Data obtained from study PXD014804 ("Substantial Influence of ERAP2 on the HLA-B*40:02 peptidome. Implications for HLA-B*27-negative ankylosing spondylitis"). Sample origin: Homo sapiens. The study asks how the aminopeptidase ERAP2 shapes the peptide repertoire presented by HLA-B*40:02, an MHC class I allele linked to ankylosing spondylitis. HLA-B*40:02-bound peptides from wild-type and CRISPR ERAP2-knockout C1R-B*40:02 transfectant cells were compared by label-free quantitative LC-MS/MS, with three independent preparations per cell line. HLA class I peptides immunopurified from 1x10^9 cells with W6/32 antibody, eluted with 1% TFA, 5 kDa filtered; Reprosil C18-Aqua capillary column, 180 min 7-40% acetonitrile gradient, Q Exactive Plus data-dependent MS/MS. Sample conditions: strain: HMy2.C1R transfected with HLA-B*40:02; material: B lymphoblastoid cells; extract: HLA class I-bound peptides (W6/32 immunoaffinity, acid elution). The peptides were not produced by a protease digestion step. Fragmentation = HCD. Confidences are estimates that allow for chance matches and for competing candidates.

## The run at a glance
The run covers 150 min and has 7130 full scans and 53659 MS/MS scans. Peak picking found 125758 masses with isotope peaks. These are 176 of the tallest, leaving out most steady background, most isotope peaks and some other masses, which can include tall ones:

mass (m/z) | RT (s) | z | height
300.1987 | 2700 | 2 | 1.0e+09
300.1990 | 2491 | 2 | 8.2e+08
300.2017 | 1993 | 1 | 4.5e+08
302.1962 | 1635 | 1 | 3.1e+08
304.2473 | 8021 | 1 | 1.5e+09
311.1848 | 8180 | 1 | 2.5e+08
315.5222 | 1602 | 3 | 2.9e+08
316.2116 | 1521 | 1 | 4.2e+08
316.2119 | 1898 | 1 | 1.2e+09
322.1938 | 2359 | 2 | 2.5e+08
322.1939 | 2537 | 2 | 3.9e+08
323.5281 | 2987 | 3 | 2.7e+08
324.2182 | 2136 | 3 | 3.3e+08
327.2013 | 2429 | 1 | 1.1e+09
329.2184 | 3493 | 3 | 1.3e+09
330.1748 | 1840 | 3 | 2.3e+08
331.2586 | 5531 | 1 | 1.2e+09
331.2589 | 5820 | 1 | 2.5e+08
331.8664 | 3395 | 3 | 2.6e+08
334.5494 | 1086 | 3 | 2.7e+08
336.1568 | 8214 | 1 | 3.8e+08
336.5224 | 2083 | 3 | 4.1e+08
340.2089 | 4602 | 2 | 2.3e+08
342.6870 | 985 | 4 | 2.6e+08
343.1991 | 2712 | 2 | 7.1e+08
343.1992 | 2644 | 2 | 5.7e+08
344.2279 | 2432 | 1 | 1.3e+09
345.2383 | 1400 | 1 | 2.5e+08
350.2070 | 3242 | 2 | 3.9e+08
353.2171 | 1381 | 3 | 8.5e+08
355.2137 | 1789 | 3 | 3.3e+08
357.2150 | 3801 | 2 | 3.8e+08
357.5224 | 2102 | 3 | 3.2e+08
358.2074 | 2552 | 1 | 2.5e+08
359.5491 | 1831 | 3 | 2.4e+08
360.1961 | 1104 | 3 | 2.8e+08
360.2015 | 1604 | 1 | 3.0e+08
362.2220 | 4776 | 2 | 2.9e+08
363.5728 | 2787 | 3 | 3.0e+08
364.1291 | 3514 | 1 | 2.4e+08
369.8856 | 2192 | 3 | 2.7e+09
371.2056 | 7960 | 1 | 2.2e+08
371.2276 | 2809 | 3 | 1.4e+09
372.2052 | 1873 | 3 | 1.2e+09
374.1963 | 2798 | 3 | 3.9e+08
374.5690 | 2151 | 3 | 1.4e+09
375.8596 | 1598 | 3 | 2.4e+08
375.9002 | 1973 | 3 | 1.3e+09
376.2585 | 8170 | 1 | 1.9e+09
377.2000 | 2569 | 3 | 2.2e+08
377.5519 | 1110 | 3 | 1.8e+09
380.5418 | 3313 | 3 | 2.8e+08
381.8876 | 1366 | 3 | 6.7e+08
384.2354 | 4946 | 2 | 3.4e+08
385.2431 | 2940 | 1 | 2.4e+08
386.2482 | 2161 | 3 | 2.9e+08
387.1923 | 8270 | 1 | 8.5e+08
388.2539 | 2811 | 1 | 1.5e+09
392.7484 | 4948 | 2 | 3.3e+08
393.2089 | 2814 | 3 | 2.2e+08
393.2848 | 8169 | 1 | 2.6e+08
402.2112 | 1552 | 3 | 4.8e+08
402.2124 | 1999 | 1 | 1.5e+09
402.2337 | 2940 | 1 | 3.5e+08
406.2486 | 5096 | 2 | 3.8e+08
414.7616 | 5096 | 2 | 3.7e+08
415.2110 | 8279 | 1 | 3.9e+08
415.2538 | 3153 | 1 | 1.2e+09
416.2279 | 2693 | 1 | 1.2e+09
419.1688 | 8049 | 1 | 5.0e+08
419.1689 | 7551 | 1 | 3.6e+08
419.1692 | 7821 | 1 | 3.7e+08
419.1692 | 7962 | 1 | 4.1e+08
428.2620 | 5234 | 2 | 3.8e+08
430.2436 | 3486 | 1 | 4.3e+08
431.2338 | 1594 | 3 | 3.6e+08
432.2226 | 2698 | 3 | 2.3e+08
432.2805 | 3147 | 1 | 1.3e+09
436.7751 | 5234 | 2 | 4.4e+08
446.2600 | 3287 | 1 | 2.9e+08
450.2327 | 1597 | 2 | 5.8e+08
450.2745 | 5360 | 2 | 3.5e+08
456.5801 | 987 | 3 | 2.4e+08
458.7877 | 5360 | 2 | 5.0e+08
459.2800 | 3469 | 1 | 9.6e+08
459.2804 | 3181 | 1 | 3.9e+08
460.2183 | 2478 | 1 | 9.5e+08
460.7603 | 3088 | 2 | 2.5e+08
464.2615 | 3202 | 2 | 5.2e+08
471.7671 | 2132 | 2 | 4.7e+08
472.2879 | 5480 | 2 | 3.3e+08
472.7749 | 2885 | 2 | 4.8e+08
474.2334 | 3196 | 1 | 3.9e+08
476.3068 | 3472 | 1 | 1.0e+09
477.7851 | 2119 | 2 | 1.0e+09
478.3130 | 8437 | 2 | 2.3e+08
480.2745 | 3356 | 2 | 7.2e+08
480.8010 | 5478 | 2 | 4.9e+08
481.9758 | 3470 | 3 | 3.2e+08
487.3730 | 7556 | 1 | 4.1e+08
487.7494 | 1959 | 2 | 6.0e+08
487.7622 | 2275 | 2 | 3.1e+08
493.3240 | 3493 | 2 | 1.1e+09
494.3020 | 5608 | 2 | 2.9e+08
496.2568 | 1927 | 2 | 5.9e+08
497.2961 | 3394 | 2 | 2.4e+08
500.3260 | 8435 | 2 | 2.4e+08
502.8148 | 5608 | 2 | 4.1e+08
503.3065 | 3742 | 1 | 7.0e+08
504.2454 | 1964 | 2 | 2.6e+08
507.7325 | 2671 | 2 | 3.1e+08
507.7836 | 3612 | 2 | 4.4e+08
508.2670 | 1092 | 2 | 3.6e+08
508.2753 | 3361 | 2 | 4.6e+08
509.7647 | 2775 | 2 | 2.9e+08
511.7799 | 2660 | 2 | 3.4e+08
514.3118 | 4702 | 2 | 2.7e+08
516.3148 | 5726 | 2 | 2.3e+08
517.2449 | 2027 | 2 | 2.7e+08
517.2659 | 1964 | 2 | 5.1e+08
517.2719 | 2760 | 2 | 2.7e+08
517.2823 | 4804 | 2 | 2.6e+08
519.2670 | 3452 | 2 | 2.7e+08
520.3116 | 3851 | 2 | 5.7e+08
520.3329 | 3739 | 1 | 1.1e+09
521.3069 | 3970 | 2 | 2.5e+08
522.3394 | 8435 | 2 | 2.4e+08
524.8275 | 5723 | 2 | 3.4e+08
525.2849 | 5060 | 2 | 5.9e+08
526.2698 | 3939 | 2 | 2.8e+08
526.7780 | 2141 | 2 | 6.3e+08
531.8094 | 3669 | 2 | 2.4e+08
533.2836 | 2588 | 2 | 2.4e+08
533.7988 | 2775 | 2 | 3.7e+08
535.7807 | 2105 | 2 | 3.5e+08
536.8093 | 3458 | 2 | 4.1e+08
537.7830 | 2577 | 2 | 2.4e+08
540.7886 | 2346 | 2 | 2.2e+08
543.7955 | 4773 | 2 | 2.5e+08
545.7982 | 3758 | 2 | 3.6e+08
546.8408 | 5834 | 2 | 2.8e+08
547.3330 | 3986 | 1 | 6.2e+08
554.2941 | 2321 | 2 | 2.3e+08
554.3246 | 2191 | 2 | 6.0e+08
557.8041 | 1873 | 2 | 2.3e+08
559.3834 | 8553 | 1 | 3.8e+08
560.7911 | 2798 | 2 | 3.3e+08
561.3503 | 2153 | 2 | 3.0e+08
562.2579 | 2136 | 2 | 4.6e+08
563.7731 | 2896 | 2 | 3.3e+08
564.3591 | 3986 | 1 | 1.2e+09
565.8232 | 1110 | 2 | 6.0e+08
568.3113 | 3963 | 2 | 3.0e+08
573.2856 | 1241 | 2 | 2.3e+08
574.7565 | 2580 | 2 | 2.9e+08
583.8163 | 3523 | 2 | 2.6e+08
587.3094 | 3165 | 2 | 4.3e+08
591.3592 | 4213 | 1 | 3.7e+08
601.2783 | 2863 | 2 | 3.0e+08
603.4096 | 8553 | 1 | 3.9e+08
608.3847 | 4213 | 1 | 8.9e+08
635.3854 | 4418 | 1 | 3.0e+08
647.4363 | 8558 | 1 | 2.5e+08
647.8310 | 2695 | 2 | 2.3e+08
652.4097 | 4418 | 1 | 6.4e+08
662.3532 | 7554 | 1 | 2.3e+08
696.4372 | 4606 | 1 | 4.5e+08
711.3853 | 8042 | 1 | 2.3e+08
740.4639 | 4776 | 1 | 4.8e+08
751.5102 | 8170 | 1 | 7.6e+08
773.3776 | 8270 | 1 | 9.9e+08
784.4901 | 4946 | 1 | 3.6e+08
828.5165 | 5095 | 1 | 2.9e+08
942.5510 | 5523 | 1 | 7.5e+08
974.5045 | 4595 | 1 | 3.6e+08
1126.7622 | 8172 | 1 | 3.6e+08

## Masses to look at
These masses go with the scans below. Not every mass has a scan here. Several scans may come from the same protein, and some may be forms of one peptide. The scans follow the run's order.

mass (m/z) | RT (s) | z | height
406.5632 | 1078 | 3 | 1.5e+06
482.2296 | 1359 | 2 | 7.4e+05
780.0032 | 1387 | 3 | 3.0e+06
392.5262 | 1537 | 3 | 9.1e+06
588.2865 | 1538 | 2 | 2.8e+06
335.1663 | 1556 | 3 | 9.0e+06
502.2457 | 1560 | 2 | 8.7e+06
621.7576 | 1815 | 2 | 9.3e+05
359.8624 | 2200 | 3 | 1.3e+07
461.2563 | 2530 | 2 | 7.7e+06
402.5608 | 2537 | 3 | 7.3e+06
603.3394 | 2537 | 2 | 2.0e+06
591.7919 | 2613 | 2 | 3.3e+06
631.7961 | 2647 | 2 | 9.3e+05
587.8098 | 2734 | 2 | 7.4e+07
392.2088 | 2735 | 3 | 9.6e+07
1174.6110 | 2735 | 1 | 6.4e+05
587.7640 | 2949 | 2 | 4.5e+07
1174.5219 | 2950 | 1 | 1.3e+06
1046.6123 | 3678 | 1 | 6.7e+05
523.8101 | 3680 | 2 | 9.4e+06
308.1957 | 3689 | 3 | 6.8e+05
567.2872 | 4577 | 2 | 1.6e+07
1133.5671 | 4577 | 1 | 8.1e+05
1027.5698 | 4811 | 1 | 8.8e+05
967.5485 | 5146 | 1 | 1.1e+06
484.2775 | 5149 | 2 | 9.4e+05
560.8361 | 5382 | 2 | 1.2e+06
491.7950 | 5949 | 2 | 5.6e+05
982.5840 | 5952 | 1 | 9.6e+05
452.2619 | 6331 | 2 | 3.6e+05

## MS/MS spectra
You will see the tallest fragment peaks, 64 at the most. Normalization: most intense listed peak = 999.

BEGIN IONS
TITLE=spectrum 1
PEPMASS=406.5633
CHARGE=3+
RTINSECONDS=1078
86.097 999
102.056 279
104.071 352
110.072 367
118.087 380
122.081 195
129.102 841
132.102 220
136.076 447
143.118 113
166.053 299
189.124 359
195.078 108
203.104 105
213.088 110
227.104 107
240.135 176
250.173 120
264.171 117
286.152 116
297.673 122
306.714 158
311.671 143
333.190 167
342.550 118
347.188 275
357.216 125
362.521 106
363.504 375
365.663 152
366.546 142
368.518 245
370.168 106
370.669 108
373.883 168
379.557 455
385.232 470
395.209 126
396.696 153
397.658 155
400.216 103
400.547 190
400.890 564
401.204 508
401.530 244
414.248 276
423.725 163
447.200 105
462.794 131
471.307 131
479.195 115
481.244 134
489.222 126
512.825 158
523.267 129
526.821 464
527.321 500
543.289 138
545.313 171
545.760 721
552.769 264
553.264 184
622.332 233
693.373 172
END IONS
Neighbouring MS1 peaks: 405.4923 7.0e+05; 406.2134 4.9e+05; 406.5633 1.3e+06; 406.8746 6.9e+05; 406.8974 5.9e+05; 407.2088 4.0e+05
Peaks accounted for: {"166.053": "y1", "286.152": "b2", "414.248": "b3", "264.171": "b4^2", "462.794": "b7^2", "526.821": "b8^2", "385.232": "precursor-CH4SO^3", "400.890": "precursor-NH3^3", "86.097": "imm. L/I", "102.056": "imm. E", "527.321": "b8^2 iso1"}
Assignment: REKLIRQQM[Oxidation]
Certainty: 75%
Next best: KRELQRLQM[Oxidation] 25%
The evidence is split between these peptides.
From: Switch-associated protein 70 (SWAP70, Q9UH65), if the peptide is right

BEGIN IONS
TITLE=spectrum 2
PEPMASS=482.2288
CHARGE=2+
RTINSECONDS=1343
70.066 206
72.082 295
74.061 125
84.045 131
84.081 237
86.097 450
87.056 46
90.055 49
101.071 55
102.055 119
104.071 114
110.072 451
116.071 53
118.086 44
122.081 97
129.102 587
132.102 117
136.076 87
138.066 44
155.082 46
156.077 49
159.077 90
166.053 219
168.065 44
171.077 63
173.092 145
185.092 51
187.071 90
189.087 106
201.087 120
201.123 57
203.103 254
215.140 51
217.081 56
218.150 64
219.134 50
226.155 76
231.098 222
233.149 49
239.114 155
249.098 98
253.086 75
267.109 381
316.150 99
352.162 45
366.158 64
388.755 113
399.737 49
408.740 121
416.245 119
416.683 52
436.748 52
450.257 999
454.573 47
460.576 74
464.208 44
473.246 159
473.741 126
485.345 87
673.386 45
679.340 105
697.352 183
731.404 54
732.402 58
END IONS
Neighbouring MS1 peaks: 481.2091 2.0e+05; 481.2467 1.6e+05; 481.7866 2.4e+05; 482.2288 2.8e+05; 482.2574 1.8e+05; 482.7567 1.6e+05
Peaks accounted for: {"132.102": "y1", "233.149": "y2", "697.352": "y6", "267.109": "b2", "366.158": "b6^2", "416.683": "b7^2", "215.140": "y2-H2O", "679.340": "y6-H2O", "249.098": "b2-H2O", "239.114": "a2", "70.066": "imm. P", "74.061": "imm. T", "84.045": "imm. E-H2O", "86.097": "imm. L/I", "102.055": "imm. E", "110.072": "imm. H"}
Assignment: HEPETHTL
Certainty: 90%
From: PR domain zinc finger protein 10 (PRDM10, Q9NQV6)

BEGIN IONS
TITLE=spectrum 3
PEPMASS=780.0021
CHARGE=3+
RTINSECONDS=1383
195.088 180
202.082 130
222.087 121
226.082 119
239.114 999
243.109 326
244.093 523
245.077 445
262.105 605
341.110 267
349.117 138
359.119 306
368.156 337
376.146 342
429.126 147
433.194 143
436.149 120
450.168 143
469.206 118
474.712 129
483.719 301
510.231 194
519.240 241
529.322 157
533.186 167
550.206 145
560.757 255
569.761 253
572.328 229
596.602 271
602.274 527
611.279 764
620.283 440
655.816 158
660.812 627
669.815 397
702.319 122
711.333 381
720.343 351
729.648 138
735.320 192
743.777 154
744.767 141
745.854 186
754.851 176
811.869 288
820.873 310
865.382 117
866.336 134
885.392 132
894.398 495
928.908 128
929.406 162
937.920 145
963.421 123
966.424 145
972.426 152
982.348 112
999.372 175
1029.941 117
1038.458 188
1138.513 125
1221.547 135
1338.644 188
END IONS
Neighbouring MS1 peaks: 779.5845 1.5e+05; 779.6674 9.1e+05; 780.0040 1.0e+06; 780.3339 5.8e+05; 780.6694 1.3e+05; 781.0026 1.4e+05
Peaks accounted for: none made
Assignment: unidentified

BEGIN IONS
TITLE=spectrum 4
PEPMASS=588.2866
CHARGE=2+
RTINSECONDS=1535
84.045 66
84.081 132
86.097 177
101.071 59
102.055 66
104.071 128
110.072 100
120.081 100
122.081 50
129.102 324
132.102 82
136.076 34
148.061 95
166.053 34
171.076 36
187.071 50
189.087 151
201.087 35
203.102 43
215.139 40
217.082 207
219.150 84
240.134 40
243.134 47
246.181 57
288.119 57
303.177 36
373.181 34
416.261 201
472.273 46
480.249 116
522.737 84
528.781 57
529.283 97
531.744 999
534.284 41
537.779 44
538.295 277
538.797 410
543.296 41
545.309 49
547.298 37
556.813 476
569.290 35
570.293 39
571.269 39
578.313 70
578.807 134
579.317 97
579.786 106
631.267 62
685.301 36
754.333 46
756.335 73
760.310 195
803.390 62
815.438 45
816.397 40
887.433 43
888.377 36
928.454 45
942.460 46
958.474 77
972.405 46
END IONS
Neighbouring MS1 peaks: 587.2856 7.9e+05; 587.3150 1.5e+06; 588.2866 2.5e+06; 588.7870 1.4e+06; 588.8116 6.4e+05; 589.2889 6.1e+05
Peaks accounted for: {"132.102": "y1", "416.261": "y3", "545.309": "y4", "803.390": "y6", "480.249": "y7^2", "217.082": "b2", "373.181": "b3", "631.267": "b5", "760.310": "b6", "888.377": "b7", "522.737": "b8^2", "942.460": "y7-NH3", "189.087": "a2", "84.045": "imm. E-H2O", "86.097": "imm. L/I", "101.071": "imm. Q", "102.055": "imm. E"}
Assignment: SEREEEQRL
Certainty: 99%
From: Epidermal growth factor receptor substrate 15 (EPS15, P42566)

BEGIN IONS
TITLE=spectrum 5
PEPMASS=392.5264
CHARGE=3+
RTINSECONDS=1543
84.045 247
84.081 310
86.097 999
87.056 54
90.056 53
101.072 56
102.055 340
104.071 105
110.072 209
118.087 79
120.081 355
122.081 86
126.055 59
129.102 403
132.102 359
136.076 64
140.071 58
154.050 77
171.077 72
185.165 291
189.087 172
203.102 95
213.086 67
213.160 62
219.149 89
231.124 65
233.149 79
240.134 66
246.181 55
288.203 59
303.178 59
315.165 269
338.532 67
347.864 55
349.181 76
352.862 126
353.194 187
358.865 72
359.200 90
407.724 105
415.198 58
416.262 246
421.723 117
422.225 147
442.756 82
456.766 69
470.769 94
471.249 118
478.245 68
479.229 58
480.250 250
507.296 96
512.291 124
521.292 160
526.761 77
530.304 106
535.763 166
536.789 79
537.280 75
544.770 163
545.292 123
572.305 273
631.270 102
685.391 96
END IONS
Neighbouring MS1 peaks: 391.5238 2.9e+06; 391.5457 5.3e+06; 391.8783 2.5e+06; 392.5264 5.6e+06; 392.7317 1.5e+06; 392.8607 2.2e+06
Same neutral mass as scan 4, in a different charge state and at about the same time. Shared peaks include scan 4's b5, y1, y3 and y7^2.
Peaks accounted for: {"132.102": "y1", "288.203": "y2", "416.262": "y3", "480.250": "y7^2", "544.770": "y8^2", "631.270": "b5", "471.249": "y7-H2O^2", "535.763": "y8-H2O^2", "189.087": "a2", "84.045": "imm. E-H2O", "86.097": "imm. L/I", "101.072": "imm. Q", "102.055": "imm. E"}
Assignment: SEREEEQRL
Certainty: 99%
From: Epidermal growth factor receptor substrate 15 (EPS15, P42566)

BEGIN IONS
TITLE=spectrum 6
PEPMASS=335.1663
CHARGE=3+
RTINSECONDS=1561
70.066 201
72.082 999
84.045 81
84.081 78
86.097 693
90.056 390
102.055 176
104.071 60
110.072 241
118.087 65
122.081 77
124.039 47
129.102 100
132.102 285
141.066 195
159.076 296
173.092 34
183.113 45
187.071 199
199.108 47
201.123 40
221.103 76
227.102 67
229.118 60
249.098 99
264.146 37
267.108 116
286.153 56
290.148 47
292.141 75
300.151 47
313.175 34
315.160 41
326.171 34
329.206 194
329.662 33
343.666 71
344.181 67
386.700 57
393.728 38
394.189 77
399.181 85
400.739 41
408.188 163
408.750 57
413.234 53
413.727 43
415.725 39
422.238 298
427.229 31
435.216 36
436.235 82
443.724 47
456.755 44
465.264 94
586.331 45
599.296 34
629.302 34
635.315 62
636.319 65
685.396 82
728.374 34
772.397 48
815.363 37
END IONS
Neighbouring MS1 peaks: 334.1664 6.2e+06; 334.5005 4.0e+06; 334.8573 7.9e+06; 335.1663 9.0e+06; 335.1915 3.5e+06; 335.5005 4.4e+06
Peaks accounted for: {"90.056": "y1", "187.071": "b2", "315.160": "b3", "599.296": "b5", "300.151": "b5^2", "343.666": "b6^2", "815.363": "b7", "408.188": "b7^2", "399.181": "b7-H2O^2", "159.076": "a2", "72.082": "imm. V", "84.045": "imm. E-H2O", "84.081": "imm. K-NH3", "102.055": "imm. E", "110.072": "imm. H"}
Assignment: GEKFHSEVA
Certainty: 99%
From: ADP-ribosylation factor-binding protein GGA2 (GGA2, Q9UJY4)

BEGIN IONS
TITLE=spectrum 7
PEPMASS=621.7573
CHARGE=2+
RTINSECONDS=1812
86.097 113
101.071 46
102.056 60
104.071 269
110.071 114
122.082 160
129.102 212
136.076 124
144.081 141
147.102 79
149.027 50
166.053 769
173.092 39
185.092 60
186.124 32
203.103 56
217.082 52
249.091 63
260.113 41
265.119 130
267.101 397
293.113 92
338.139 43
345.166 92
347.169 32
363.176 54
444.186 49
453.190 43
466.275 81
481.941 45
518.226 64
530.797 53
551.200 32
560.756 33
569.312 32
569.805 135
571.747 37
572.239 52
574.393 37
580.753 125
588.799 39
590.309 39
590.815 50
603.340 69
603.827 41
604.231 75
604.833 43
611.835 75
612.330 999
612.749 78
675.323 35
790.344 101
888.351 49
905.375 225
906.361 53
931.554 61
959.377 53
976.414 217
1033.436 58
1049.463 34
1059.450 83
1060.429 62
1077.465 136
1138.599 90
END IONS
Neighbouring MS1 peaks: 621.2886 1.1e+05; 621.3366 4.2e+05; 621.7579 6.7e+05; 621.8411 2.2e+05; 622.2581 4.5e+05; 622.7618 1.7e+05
Peaks accounted for: {"166.053": "y1", "267.101": "y2", "338.139": "y3", "675.323": "b5", "790.344": "b6", "905.375": "b7", "453.190": "b7^2", "976.414": "b8", "1077.465": "b9", "203.103": "y2-CH4SO", "249.091": "y2-H2O", "888.351": "b7-NH3", "444.186": "b7-H2O^2", "959.377": "b8-NH3", "1059.450": "b9-H2O", "1060.429": "b9-NH3", "101.071": "a1", "1049.463": "a9", "612.749": "precursor-H2O^2", "102.056": "imm. E"}
Assignment: QERNFDDATM[Oxidation]
Certainty: 99%
From: Calponin-2 (CNN2, Q99439)

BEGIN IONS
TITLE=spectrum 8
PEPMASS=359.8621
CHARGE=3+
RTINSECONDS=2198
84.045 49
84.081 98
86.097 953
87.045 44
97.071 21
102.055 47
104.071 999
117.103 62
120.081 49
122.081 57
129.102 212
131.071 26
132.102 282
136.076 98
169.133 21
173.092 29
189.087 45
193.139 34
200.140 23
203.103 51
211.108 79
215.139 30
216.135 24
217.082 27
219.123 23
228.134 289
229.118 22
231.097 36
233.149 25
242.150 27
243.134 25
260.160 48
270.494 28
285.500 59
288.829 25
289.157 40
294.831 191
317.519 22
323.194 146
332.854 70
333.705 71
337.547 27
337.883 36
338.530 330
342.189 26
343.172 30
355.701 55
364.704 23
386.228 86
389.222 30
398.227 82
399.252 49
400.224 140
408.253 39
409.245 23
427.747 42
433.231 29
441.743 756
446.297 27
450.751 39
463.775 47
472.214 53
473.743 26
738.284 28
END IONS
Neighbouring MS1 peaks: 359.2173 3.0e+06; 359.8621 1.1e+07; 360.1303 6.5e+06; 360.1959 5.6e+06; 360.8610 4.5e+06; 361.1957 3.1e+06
Peaks accounted for: {"132.102": "y1", "217.082": "b2", "364.704": "b6^2", "400.224": "b7^2", "473.743": "b8^2", "215.139": "y2-CH4SO", "355.701": "b6-H2O^2", "189.087": "a2", "338.530": "precursor-CH4SO^3", "84.045": "imm. E-H2O", "84.081": "imm. K-NH3", "86.097": "imm. L/I", "102.055": "imm. E"}
Assignment: SERNKLAM[Oxidation]L
Certainty: 85%
From: eIF5-mimic protein 2 (BZW1, Q7L1Q6)

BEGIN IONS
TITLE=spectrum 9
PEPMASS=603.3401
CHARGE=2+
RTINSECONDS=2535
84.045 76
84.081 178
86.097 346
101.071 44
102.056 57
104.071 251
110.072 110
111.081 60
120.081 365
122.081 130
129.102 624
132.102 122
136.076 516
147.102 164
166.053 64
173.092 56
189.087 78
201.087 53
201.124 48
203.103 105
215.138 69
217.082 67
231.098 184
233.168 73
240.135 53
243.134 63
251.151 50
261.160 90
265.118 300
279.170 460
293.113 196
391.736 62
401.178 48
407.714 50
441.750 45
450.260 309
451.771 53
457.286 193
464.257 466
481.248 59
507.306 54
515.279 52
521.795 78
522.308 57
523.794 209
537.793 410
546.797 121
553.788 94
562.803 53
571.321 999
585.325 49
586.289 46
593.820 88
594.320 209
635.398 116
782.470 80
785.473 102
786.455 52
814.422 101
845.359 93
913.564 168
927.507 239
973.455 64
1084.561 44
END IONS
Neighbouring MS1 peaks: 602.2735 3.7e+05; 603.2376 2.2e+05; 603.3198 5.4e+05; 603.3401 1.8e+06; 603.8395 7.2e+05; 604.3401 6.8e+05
Peaks accounted for: {"132.102": "y1", "279.170": "y2", "785.473": "y6", "913.564": "y7", "457.286": "y7^2", "293.113": "b2", "814.422": "b6", "407.714": "b6^2", "927.507": "b7", "464.257": "b7^2", "537.793": "b8^2", "261.160": "y2-H2O", "265.118": "a2", "251.151": "HI internal", "507.306": "KQHI internal", "84.045": "imm. E-H2O", "84.081": "imm. K-NH3", "86.097": "imm. L/I", "101.071": "imm. Q", "102.056": "imm. E", "110.072": "imm. H", "120.081": "imm. F", "136.076": "imm. Y"}
Assignment: YEKKQHIFL
Certainty: 99%
From: Inositol 1,4,5-trisphosphate-gated calcium channel ITPR2 (ITPR2, Q14571)

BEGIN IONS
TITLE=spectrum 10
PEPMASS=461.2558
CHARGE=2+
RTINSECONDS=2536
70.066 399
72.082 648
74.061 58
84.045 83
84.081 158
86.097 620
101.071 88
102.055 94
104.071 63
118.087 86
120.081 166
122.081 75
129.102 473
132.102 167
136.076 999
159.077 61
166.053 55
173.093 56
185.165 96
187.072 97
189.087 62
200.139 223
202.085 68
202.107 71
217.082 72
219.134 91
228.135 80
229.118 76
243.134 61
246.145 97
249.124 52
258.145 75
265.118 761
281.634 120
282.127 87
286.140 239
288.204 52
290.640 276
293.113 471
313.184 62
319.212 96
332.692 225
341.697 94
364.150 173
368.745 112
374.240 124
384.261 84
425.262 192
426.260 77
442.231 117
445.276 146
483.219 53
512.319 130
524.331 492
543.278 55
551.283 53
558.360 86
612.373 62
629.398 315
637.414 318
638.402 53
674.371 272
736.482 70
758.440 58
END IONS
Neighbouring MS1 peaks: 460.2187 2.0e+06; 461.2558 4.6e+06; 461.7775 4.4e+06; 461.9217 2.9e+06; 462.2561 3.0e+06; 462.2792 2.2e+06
Peaks accounted for: {"118.087": "y1", "246.145": "y2", "374.240": "y3", "445.276": "y4", "558.360": "y5", "629.398": "y6", "758.440": "y7", "293.113": "b2", "364.150": "b3", "228.135": "y2-H2O", "229.118": "y2-NH3", "612.373": "y6-NH3", "265.118": "a2", "200.139": "AK internal", "384.261": "ALAK internal", "72.082": "imm. V", "84.045": "imm. E-H2O", "84.081": "imm. K-NH3", "86.097": "imm. L/I", "101.071": "imm. Q", "102.055": "imm. E", "136.076": "imm. Y"}
Assignment: YEALAKQV
Certainty: 99%
From: Death-associated protein kinase 3 (DAPK3, O43293)
Further peaks fit a co-eluting peptide: ADVLVHRL, charge 2, m/z 461.78; its peaks: y1 132.102, b2 187.072, b3 286.140, y2 288.204, y3 425.262, y4 524.331, y5 637.414, y6 736.482

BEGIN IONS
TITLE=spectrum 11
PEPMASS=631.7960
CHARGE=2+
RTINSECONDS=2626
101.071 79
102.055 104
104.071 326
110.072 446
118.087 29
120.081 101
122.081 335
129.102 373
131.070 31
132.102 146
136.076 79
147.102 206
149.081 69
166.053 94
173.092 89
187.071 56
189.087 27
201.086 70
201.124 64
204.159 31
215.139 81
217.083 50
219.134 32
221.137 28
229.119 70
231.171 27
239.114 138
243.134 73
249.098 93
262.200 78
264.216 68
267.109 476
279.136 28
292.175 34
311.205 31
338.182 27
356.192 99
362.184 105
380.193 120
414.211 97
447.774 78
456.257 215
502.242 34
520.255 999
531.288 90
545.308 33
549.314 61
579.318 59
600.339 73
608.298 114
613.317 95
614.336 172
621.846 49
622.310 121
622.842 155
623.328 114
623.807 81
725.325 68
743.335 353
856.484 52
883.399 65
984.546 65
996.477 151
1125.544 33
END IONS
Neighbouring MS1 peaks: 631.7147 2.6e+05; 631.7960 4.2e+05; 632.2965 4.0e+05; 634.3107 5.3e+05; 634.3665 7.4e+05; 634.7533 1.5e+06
Peaks accounted for: {"166.053": "y1", "520.255": "y4", "883.399": "y7", "267.109": "b2", "380.193": "b3", "743.335": "b6", "456.257": "y4-CH4SO", "502.242": "y4-H2O", "249.098": "b2-H2O", "362.184": "b3-H2O", "725.325": "b6-H2O", "239.114": "a2", "189.087": "TD-CO internal", "215.139": "EI-CO internal", "217.083": "TD internal", "243.134": "EI internal", "102.055": "imm. E", "110.072": "imm. H", "120.081": "imm. F"}
Assignment: HEIFTDPRTM[Oxidation]
Certainty: 99%
From: Phosphomannomutase 2 (PMM2, O15305)

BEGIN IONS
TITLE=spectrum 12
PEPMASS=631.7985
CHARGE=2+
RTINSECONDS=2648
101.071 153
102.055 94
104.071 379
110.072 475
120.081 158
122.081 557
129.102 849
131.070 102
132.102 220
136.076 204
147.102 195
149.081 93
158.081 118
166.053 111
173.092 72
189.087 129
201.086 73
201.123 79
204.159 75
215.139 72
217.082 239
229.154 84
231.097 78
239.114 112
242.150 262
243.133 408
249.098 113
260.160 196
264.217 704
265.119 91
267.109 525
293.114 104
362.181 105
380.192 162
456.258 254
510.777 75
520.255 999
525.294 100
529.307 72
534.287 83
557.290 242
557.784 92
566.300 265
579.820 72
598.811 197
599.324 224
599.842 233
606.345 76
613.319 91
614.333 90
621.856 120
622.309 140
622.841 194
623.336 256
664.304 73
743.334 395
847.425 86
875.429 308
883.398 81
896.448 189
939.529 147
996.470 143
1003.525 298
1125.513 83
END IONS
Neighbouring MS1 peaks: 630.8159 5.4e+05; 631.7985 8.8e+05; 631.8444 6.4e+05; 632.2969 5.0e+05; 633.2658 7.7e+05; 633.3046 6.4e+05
Same precursor as scan 11 and at about the same time. The peaks in common include that scan's b2, b3, b6, y1, y4 and y7.
Peaks accounted for: {"166.053": "y1", "520.255": "y4", "883.398": "y7", "1125.513": "y9", "267.109": "b2", "380.192": "b3", "743.334": "b6", "456.258": "y4-CH4SO", "249.098": "b2-H2O", "362.181": "b3-H2O", "239.114": "a2", "102.055": "imm. E", "110.072": "imm. H", "120.081": "imm. F"}
Assignment: HEIFTDPRTM[Oxidation]
Certainty: 99%
From: Phosphomannomutase 2 (PMM2, O15305)

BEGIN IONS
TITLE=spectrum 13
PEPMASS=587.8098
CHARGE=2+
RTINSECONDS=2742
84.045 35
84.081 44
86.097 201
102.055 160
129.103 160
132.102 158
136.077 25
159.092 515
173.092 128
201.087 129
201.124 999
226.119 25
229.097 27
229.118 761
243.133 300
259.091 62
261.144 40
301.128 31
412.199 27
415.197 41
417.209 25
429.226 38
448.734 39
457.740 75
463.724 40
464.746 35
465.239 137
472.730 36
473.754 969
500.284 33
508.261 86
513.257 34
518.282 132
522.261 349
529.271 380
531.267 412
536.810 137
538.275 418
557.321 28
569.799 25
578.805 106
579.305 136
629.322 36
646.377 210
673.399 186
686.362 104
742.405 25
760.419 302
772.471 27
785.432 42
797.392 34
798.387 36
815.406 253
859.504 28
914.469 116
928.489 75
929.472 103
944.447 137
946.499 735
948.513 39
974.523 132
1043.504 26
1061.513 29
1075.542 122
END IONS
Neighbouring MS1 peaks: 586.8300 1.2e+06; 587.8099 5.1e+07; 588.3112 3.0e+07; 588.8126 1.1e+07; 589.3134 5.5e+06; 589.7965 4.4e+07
Peaks accounted for: {"132.102": "y1", "261.144": "y2", "518.282": "y4", "646.377": "y5", "760.419": "y6", "946.499": "y7", "473.754": "y7^2", "1075.542": "y8", "538.275": "y8^2", "229.118": "b2", "415.197": "b3", "785.432": "b6", "914.469": "b7", "457.740": "b7^2", "522.261": "b8^2", "243.133": "y2-H2O", "742.405": "y6-H2O", "928.489": "y7-H2O", "929.472": "y7-NH3", "464.746": "y7-H2O^2", "465.239": "y7-NH3^2", "529.271": "y8-H2O^2", "448.734": "b7-H2O^2", "513.257": "b8-H2O^2", "201.124": "a2", "578.805": "precursor-H2O^2", "259.091": "EE internal", "301.128": "WN internal", "429.226": "WNK internal", "500.284": "NKKE internal", "557.321": "WNKK internal", "84.045": "imm. E-H2O", "84.081": "imm. K-NH3", "86.097": "imm. L/I", "102.055": "imm. E", "159.092": "imm. W", "579.305": "precursor-H2O^2 iso1"}
Assignment: VEWNKKEEL
Certainty: 99%
From: eIF5-mimic protein 2 (BZW1, Q7L1Q6) (or a close relative)

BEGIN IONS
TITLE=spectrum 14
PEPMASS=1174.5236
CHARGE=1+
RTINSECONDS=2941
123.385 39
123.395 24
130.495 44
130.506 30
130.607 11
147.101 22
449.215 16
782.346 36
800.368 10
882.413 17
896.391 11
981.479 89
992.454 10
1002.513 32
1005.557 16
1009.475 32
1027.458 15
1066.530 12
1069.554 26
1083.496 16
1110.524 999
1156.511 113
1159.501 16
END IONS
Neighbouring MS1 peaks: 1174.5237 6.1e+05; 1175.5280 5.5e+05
Peaks accounted for: {"882.413": "y7", "449.215": "b3", "782.346": "b6", "896.391": "b7", "1009.475": "b8", "992.454": "b8-NH3", "981.479": "a8", "1110.524": "precursor-CH4SO", "1156.511": "precursor-H2O"}
Assignment: YERGFENIM[Oxidation]
Certainty: 90%
From: Transmembrane protein 214 (TMEM214, Q6NUQ4)

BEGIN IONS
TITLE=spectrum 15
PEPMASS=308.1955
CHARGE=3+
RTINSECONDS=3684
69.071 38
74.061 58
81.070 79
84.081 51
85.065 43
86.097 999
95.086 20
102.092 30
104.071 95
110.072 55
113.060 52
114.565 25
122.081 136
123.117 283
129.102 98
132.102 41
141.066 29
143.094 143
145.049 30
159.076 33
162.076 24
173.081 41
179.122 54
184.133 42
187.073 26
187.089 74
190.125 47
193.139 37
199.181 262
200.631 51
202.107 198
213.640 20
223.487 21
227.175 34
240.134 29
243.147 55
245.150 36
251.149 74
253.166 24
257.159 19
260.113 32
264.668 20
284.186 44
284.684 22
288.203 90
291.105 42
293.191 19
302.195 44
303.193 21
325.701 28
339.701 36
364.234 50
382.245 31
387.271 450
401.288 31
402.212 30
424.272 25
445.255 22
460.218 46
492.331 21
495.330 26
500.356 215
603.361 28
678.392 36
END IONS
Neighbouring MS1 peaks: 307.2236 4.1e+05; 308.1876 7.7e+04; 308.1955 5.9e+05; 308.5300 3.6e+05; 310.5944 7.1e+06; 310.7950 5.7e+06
Peaks accounted for: {"132.102": "y1", "382.245": "y3", "495.330": "y4", "187.073": "b2", "678.392": "b6", "339.701": "b6^2", "227.175": "y2-H2O", "364.234": "y3-H2O", "424.272": "y7-H2O^2", "159.076": "a2", "302.195": "precursor-H2O^3", "492.331": "KILH internal", "84.081": "imm. K-NH3", "86.097": "imm. L/I", "110.072": "imm. H"}
Assignment: GEKILHIL
Certainty: 85%
Next best: KDLAIHIL 10%
The evidence is split between these peptides.
From: Actin-related protein 10 (ACTR10, Q9NZ32)

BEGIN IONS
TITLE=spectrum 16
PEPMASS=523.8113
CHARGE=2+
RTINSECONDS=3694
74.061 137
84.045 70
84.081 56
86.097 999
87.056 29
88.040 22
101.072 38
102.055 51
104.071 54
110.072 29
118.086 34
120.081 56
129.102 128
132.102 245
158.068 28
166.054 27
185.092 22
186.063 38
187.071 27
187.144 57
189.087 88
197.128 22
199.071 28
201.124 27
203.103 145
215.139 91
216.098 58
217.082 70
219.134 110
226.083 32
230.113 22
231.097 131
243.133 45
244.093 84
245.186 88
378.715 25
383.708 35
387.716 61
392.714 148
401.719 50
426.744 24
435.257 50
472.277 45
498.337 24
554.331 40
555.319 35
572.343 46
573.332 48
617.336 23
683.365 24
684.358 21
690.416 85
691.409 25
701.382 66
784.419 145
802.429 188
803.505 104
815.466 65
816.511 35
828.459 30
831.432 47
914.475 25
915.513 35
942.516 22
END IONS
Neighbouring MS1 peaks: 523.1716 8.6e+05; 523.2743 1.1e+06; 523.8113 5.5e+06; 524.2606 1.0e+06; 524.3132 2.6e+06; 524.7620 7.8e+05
Peaks accounted for: {"132.102": "y1", "245.186": "y2", "816.511": "y7", "231.097": "b2", "472.277": "b4", "701.382": "b6", "802.429": "b7", "401.719": "b7^2", "915.513": "b8", "555.319": "b5-H2O", "683.365": "b6-H2O", "684.358": "b6-NH3", "784.419": "b7-H2O", "392.714": "b7-H2O^2", "74.061": "a1", "203.103": "a2", "187.144": "IT-CO internal", "197.128": "IT-H2O internal", "215.139": "IT internal", "230.113": "TQ internal", "84.045": "imm. E-H2O", "84.081": "imm. K-NH3", "86.097": "imm. L/I", "101.072": "imm. Q", "102.055": "imm. E"}
Assignment: TEKITQTLL
Certainty: 99%
From: Transmembrane protein 161B (TMEM161B, Q8NDZ6)

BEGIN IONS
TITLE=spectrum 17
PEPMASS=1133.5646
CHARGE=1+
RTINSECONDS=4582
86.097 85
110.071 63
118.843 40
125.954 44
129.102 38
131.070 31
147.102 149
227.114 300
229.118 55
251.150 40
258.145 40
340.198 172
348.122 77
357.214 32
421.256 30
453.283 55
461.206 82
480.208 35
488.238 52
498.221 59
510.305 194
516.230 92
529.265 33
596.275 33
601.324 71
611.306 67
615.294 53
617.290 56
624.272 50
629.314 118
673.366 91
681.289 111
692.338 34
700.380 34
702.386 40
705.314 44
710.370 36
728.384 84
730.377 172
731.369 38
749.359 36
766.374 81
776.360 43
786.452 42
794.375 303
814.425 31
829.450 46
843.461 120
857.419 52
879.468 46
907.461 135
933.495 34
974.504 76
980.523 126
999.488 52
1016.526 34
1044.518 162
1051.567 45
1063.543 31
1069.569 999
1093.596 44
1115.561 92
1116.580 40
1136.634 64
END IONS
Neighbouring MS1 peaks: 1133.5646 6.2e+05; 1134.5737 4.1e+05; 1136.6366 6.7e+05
Peaks accounted for: {"227.114": "y2", "340.198": "y3", "453.283": "y4", "510.305": "y5", "673.366": "y6", "786.452": "y7", "933.495": "y8", "348.122": "b3", "461.206": "b4", "624.272": "b5", "681.289": "b6", "794.375": "b7", "907.461": "b8", "1044.518": "b9", "617.290": "b6-CH4SO", "730.377": "b7-CH4SO", "776.360": "b7-H2O", "843.461": "b8-CH4SO", "980.523": "b9-CH4SO", "596.275": "a5", "879.468": "a8", "1016.526": "a9", "1069.569": "precursor-CH4SO", "1115.561": "precursor-H2O", "421.256": "GLIH internal", "86.097": "imm. L/I", "110.071": "imm. H"}
Assignment: AEM[Oxidation]LYGLIHA
Certainty: 99%
From: Casein kinase II subunit beta (CSNK2B, P67870)

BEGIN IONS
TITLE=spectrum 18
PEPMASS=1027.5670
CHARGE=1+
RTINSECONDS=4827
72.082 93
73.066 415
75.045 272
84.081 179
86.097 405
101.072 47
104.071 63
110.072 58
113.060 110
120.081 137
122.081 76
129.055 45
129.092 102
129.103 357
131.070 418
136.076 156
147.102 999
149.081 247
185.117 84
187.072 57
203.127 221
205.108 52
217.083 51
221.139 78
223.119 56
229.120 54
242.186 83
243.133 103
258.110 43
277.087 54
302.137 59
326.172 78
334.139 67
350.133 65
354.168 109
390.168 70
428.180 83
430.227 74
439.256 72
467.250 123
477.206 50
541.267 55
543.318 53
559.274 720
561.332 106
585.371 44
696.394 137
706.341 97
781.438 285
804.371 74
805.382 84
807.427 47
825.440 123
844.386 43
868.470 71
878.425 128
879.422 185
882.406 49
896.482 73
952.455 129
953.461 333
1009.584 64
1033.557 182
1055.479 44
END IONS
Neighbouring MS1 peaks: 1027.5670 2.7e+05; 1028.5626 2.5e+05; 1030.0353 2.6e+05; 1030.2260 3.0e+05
Peaks accounted for: {"561.332": "y5", "354.168": "b3", "467.250": "b4", "696.394": "b6", "825.440": "b7", "896.482": "b8", "543.318": "y5-H2O", "807.427": "b7-H2O", "326.172": "a3", "439.256": "a4", "84.081": "imm. K-NH3", "86.097": "imm. L/I", "101.072": "imm. Q"}
Assignment: [Gln->pyro-Glu]-QELLKTEAL
Certainty: 90%
From: Death-associated protein kinase 3 (DAPK3, O43293)

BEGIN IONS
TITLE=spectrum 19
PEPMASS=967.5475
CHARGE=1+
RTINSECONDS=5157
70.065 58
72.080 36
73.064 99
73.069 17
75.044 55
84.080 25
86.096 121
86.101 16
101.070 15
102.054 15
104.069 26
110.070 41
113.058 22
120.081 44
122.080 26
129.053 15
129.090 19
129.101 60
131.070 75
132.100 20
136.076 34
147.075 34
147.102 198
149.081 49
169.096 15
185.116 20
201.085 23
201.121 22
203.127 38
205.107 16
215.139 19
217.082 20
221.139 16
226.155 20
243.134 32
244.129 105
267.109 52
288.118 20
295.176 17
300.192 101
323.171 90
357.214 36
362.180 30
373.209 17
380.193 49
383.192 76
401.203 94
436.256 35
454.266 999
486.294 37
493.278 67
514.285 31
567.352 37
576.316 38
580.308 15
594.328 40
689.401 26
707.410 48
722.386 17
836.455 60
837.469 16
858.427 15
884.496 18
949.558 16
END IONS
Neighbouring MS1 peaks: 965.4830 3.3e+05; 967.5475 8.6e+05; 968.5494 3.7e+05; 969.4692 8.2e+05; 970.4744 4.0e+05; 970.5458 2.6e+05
Peaks accounted for: {"132.100": "y1", "300.192": "y3", "357.214": "y4", "454.266": "y5", "567.352": "y6", "201.085": "b2", "288.118": "b3", "401.203": "b4", "514.285": "b5", "836.455": "b9", "373.209": "a4", "486.294": "a5", "169.096": "PA internal", "201.121": "SL internal", "217.082": "ES internal", "323.171": "PGPA internal", "70.065": "imm. P", "86.096": "imm. L/I", "102.054": "imm. E"}
Assignment: AESLIPGPAL
Certainty: 99%
From: Ceroid-lipofuscinosis neuronal protein 6 (CLN6, Q9NWW5)

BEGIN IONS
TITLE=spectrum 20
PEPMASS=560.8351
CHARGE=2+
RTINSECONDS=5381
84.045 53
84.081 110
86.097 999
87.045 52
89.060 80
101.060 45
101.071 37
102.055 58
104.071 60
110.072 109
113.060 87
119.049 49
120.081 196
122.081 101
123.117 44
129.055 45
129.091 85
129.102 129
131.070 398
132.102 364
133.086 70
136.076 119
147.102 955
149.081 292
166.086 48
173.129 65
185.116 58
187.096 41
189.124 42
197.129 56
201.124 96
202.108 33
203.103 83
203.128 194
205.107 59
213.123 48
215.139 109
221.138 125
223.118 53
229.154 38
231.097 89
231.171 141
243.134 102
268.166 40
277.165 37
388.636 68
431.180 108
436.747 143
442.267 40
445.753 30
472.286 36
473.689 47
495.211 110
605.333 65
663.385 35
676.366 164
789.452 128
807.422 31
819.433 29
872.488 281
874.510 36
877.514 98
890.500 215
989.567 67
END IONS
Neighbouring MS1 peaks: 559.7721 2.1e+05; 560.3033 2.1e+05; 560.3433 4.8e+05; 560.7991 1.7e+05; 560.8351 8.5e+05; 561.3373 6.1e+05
Peaks accounted for: {"132.102": "y1", "231.171": "y2", "442.267": "b4", "605.333": "b5", "676.366": "b6", "789.452": "b7", "890.500": "b8", "445.753": "b8^2", "989.567": "b9", "872.488": "b8-H2O", "436.747": "b8-H2O^2", "84.045": "imm. E-H2O", "84.081": "imm. K-NH3", "86.097": "imm. L/I", "102.055": "imm. E", "136.076": "imm. Y"}
Assignment: KEALYALTVL
Certainty: 99%
From: ADP-ribosylation factor-binding protein GGA2 (GGA2, Q9UJY4)

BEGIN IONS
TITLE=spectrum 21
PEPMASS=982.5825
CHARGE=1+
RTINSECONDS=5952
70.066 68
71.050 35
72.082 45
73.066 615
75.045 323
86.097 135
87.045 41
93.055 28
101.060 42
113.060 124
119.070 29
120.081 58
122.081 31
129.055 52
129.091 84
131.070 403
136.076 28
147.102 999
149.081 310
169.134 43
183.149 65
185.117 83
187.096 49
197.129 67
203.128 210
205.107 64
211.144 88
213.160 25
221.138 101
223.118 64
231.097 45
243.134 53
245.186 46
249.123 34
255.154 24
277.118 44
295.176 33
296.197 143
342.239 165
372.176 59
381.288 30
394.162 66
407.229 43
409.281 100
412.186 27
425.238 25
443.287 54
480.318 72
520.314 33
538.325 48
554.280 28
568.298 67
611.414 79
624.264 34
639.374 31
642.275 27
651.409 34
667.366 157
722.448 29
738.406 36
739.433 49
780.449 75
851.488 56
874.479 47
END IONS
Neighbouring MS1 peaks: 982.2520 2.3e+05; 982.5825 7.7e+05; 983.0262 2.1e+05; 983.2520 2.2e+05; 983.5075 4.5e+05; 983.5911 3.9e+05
Peaks accounted for: {"611.414": "y6", "243.134": "b2", "372.176": "b3", "568.298": "b5", "667.366": "b6", "780.449": "b7", "851.488": "b8", "722.448": "y7-H2O", "639.374": "a6", "70.066": "imm. P", "72.082": "imm. V", "86.097": "imm. L/I"}
Assignment: LEEPVVLAL
Certainty: 90%
From: Aldo-keto reductase family 1 member A1 (AKR1A1, P14550)

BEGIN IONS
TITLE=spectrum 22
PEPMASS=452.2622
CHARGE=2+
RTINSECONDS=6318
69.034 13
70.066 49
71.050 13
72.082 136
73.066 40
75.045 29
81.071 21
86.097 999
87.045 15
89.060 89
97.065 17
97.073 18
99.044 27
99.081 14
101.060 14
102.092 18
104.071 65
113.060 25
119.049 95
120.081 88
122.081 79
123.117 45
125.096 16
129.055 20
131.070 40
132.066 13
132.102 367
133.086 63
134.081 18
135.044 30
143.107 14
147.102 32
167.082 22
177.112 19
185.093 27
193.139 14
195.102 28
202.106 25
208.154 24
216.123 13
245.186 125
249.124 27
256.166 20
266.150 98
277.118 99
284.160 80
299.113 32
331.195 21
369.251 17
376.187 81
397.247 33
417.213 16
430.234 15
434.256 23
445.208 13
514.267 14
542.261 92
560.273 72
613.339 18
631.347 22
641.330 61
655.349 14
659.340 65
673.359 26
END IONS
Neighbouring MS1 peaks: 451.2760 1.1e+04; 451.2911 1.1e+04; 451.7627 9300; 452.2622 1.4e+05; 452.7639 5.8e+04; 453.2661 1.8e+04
Peaks accounted for: {"132.102": "y1", "245.186": "y2", "277.118": "b2", "376.187": "b3", "560.273": "b5", "659.340": "b6", "542.261": "b5-H2O", "641.330": "b6-H2O", "249.124": "a2", "631.347": "a6", "167.082": "PS-H2O internal", "185.093": "PS internal", "266.150": "VPS-H2O internal", "284.160": "VPS internal", "397.247": "PSVL internal", "70.066": "imm. P", "72.082": "imm. V", "86.097": "imm. L/I", "120.081": "imm. F"}
Assignment: FEVPSVLL
Certainty: 95%
From: Actin-related protein 10 (ACTR10, Q9NZ32)

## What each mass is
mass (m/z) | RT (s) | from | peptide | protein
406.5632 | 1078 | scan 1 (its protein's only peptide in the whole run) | REKLIRQQM[Oxidation] (uncertain) | SWAP70, if the peptide is right (rests on one peptide)
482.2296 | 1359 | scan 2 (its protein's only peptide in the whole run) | HEPETHTL | PRDM10 (rests on one peptide)
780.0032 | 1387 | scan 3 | unknown | -
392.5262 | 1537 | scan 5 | SEREEEQRL | EPS15
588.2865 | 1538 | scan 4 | SEREEEQRL | EPS15
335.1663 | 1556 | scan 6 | GEKFHSEVA | GGA2
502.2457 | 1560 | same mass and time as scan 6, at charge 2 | GEKFHSEVA | GGA2
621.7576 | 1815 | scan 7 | QERNFDDATM[Oxidation] | CNN2
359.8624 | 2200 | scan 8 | SERNKLAM[Oxidation]L | BZW1
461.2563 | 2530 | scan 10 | YEALAKQV | DAPK3
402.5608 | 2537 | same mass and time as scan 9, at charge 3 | YEKKQHIFL | ITPR2
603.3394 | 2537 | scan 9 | YEKKQHIFL | ITPR2
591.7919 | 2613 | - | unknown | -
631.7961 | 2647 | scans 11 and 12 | HEIFTDPRTM[Oxidation] | PMM2
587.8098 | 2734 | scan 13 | VEWNKKEEL | BZW1 (or a close relative)
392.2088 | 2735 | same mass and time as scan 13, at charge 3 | VEWNKKEEL | BZW1 (or a close relative)
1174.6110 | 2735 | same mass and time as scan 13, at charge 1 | VEWNKKEEL | BZW1 (or a close relative)
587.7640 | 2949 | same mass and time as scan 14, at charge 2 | YERGFENIM[Oxidation] | TMEM214
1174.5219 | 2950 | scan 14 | YERGFENIM[Oxidation] | TMEM214
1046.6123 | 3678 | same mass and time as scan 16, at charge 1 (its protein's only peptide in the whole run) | TEKITQTLL | TMEM161B (rests on one peptide)
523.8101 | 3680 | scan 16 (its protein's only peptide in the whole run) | TEKITQTLL | TMEM161B (rests on one peptide)
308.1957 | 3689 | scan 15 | GEKILHIL | ACTR10
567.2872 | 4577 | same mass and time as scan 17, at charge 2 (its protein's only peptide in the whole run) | AEM[Oxidation]LYGLIHA | CSNK2B (rests on one peptide)
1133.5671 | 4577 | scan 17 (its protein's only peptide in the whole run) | AEM[Oxidation]LYGLIHA | CSNK2B (rests on one peptide)
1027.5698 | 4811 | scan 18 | [Gln->pyro-Glu]-QELLKTEAL | DAPK3
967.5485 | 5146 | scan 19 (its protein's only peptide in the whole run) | AESLIPGPAL | CLN6 (rests on one peptide)
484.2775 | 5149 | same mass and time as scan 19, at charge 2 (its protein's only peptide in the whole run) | AESLIPGPAL | CLN6 (rests on one peptide)
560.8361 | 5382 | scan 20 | KEALYALTVL | GGA2
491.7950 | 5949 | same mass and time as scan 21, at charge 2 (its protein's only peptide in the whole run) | LEEPVVLAL | AKR1A1 (rests on one peptide)
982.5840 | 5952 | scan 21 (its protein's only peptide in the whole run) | LEEPVVLAL | AKR1A1 (rests on one peptide)
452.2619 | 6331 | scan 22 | FEVPSVLL | ACTR10

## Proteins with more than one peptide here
- Scans 6 and 20: 2 peptides of ADP-ribosylation factor-binding protein GGA2 (GGA2, Q9UJY4). These scans cover residues 77-86 and 94-102 of its 613 residues.
- Scans 8 and 13: 2 peptides of eIF5-mimic protein 2 (BZW1, Q7L1Q6). These scans cover residues 145-153 and 304-312 of its 419 residues. 1 of the peptides could also come from a close relative.
- Scans 10 and 18: 2 peptides of Death-associated protein kinase 3 (DAPK3, O43293). These scans cover residues 383-391 and 420-427 of its 454 residues.
- Scans 15 and 22: 2 peptides of Actin-related protein 10 (ACTR10, Q9NZ32). These scans cover residues 113-120 and 252-259 of its 417 residues.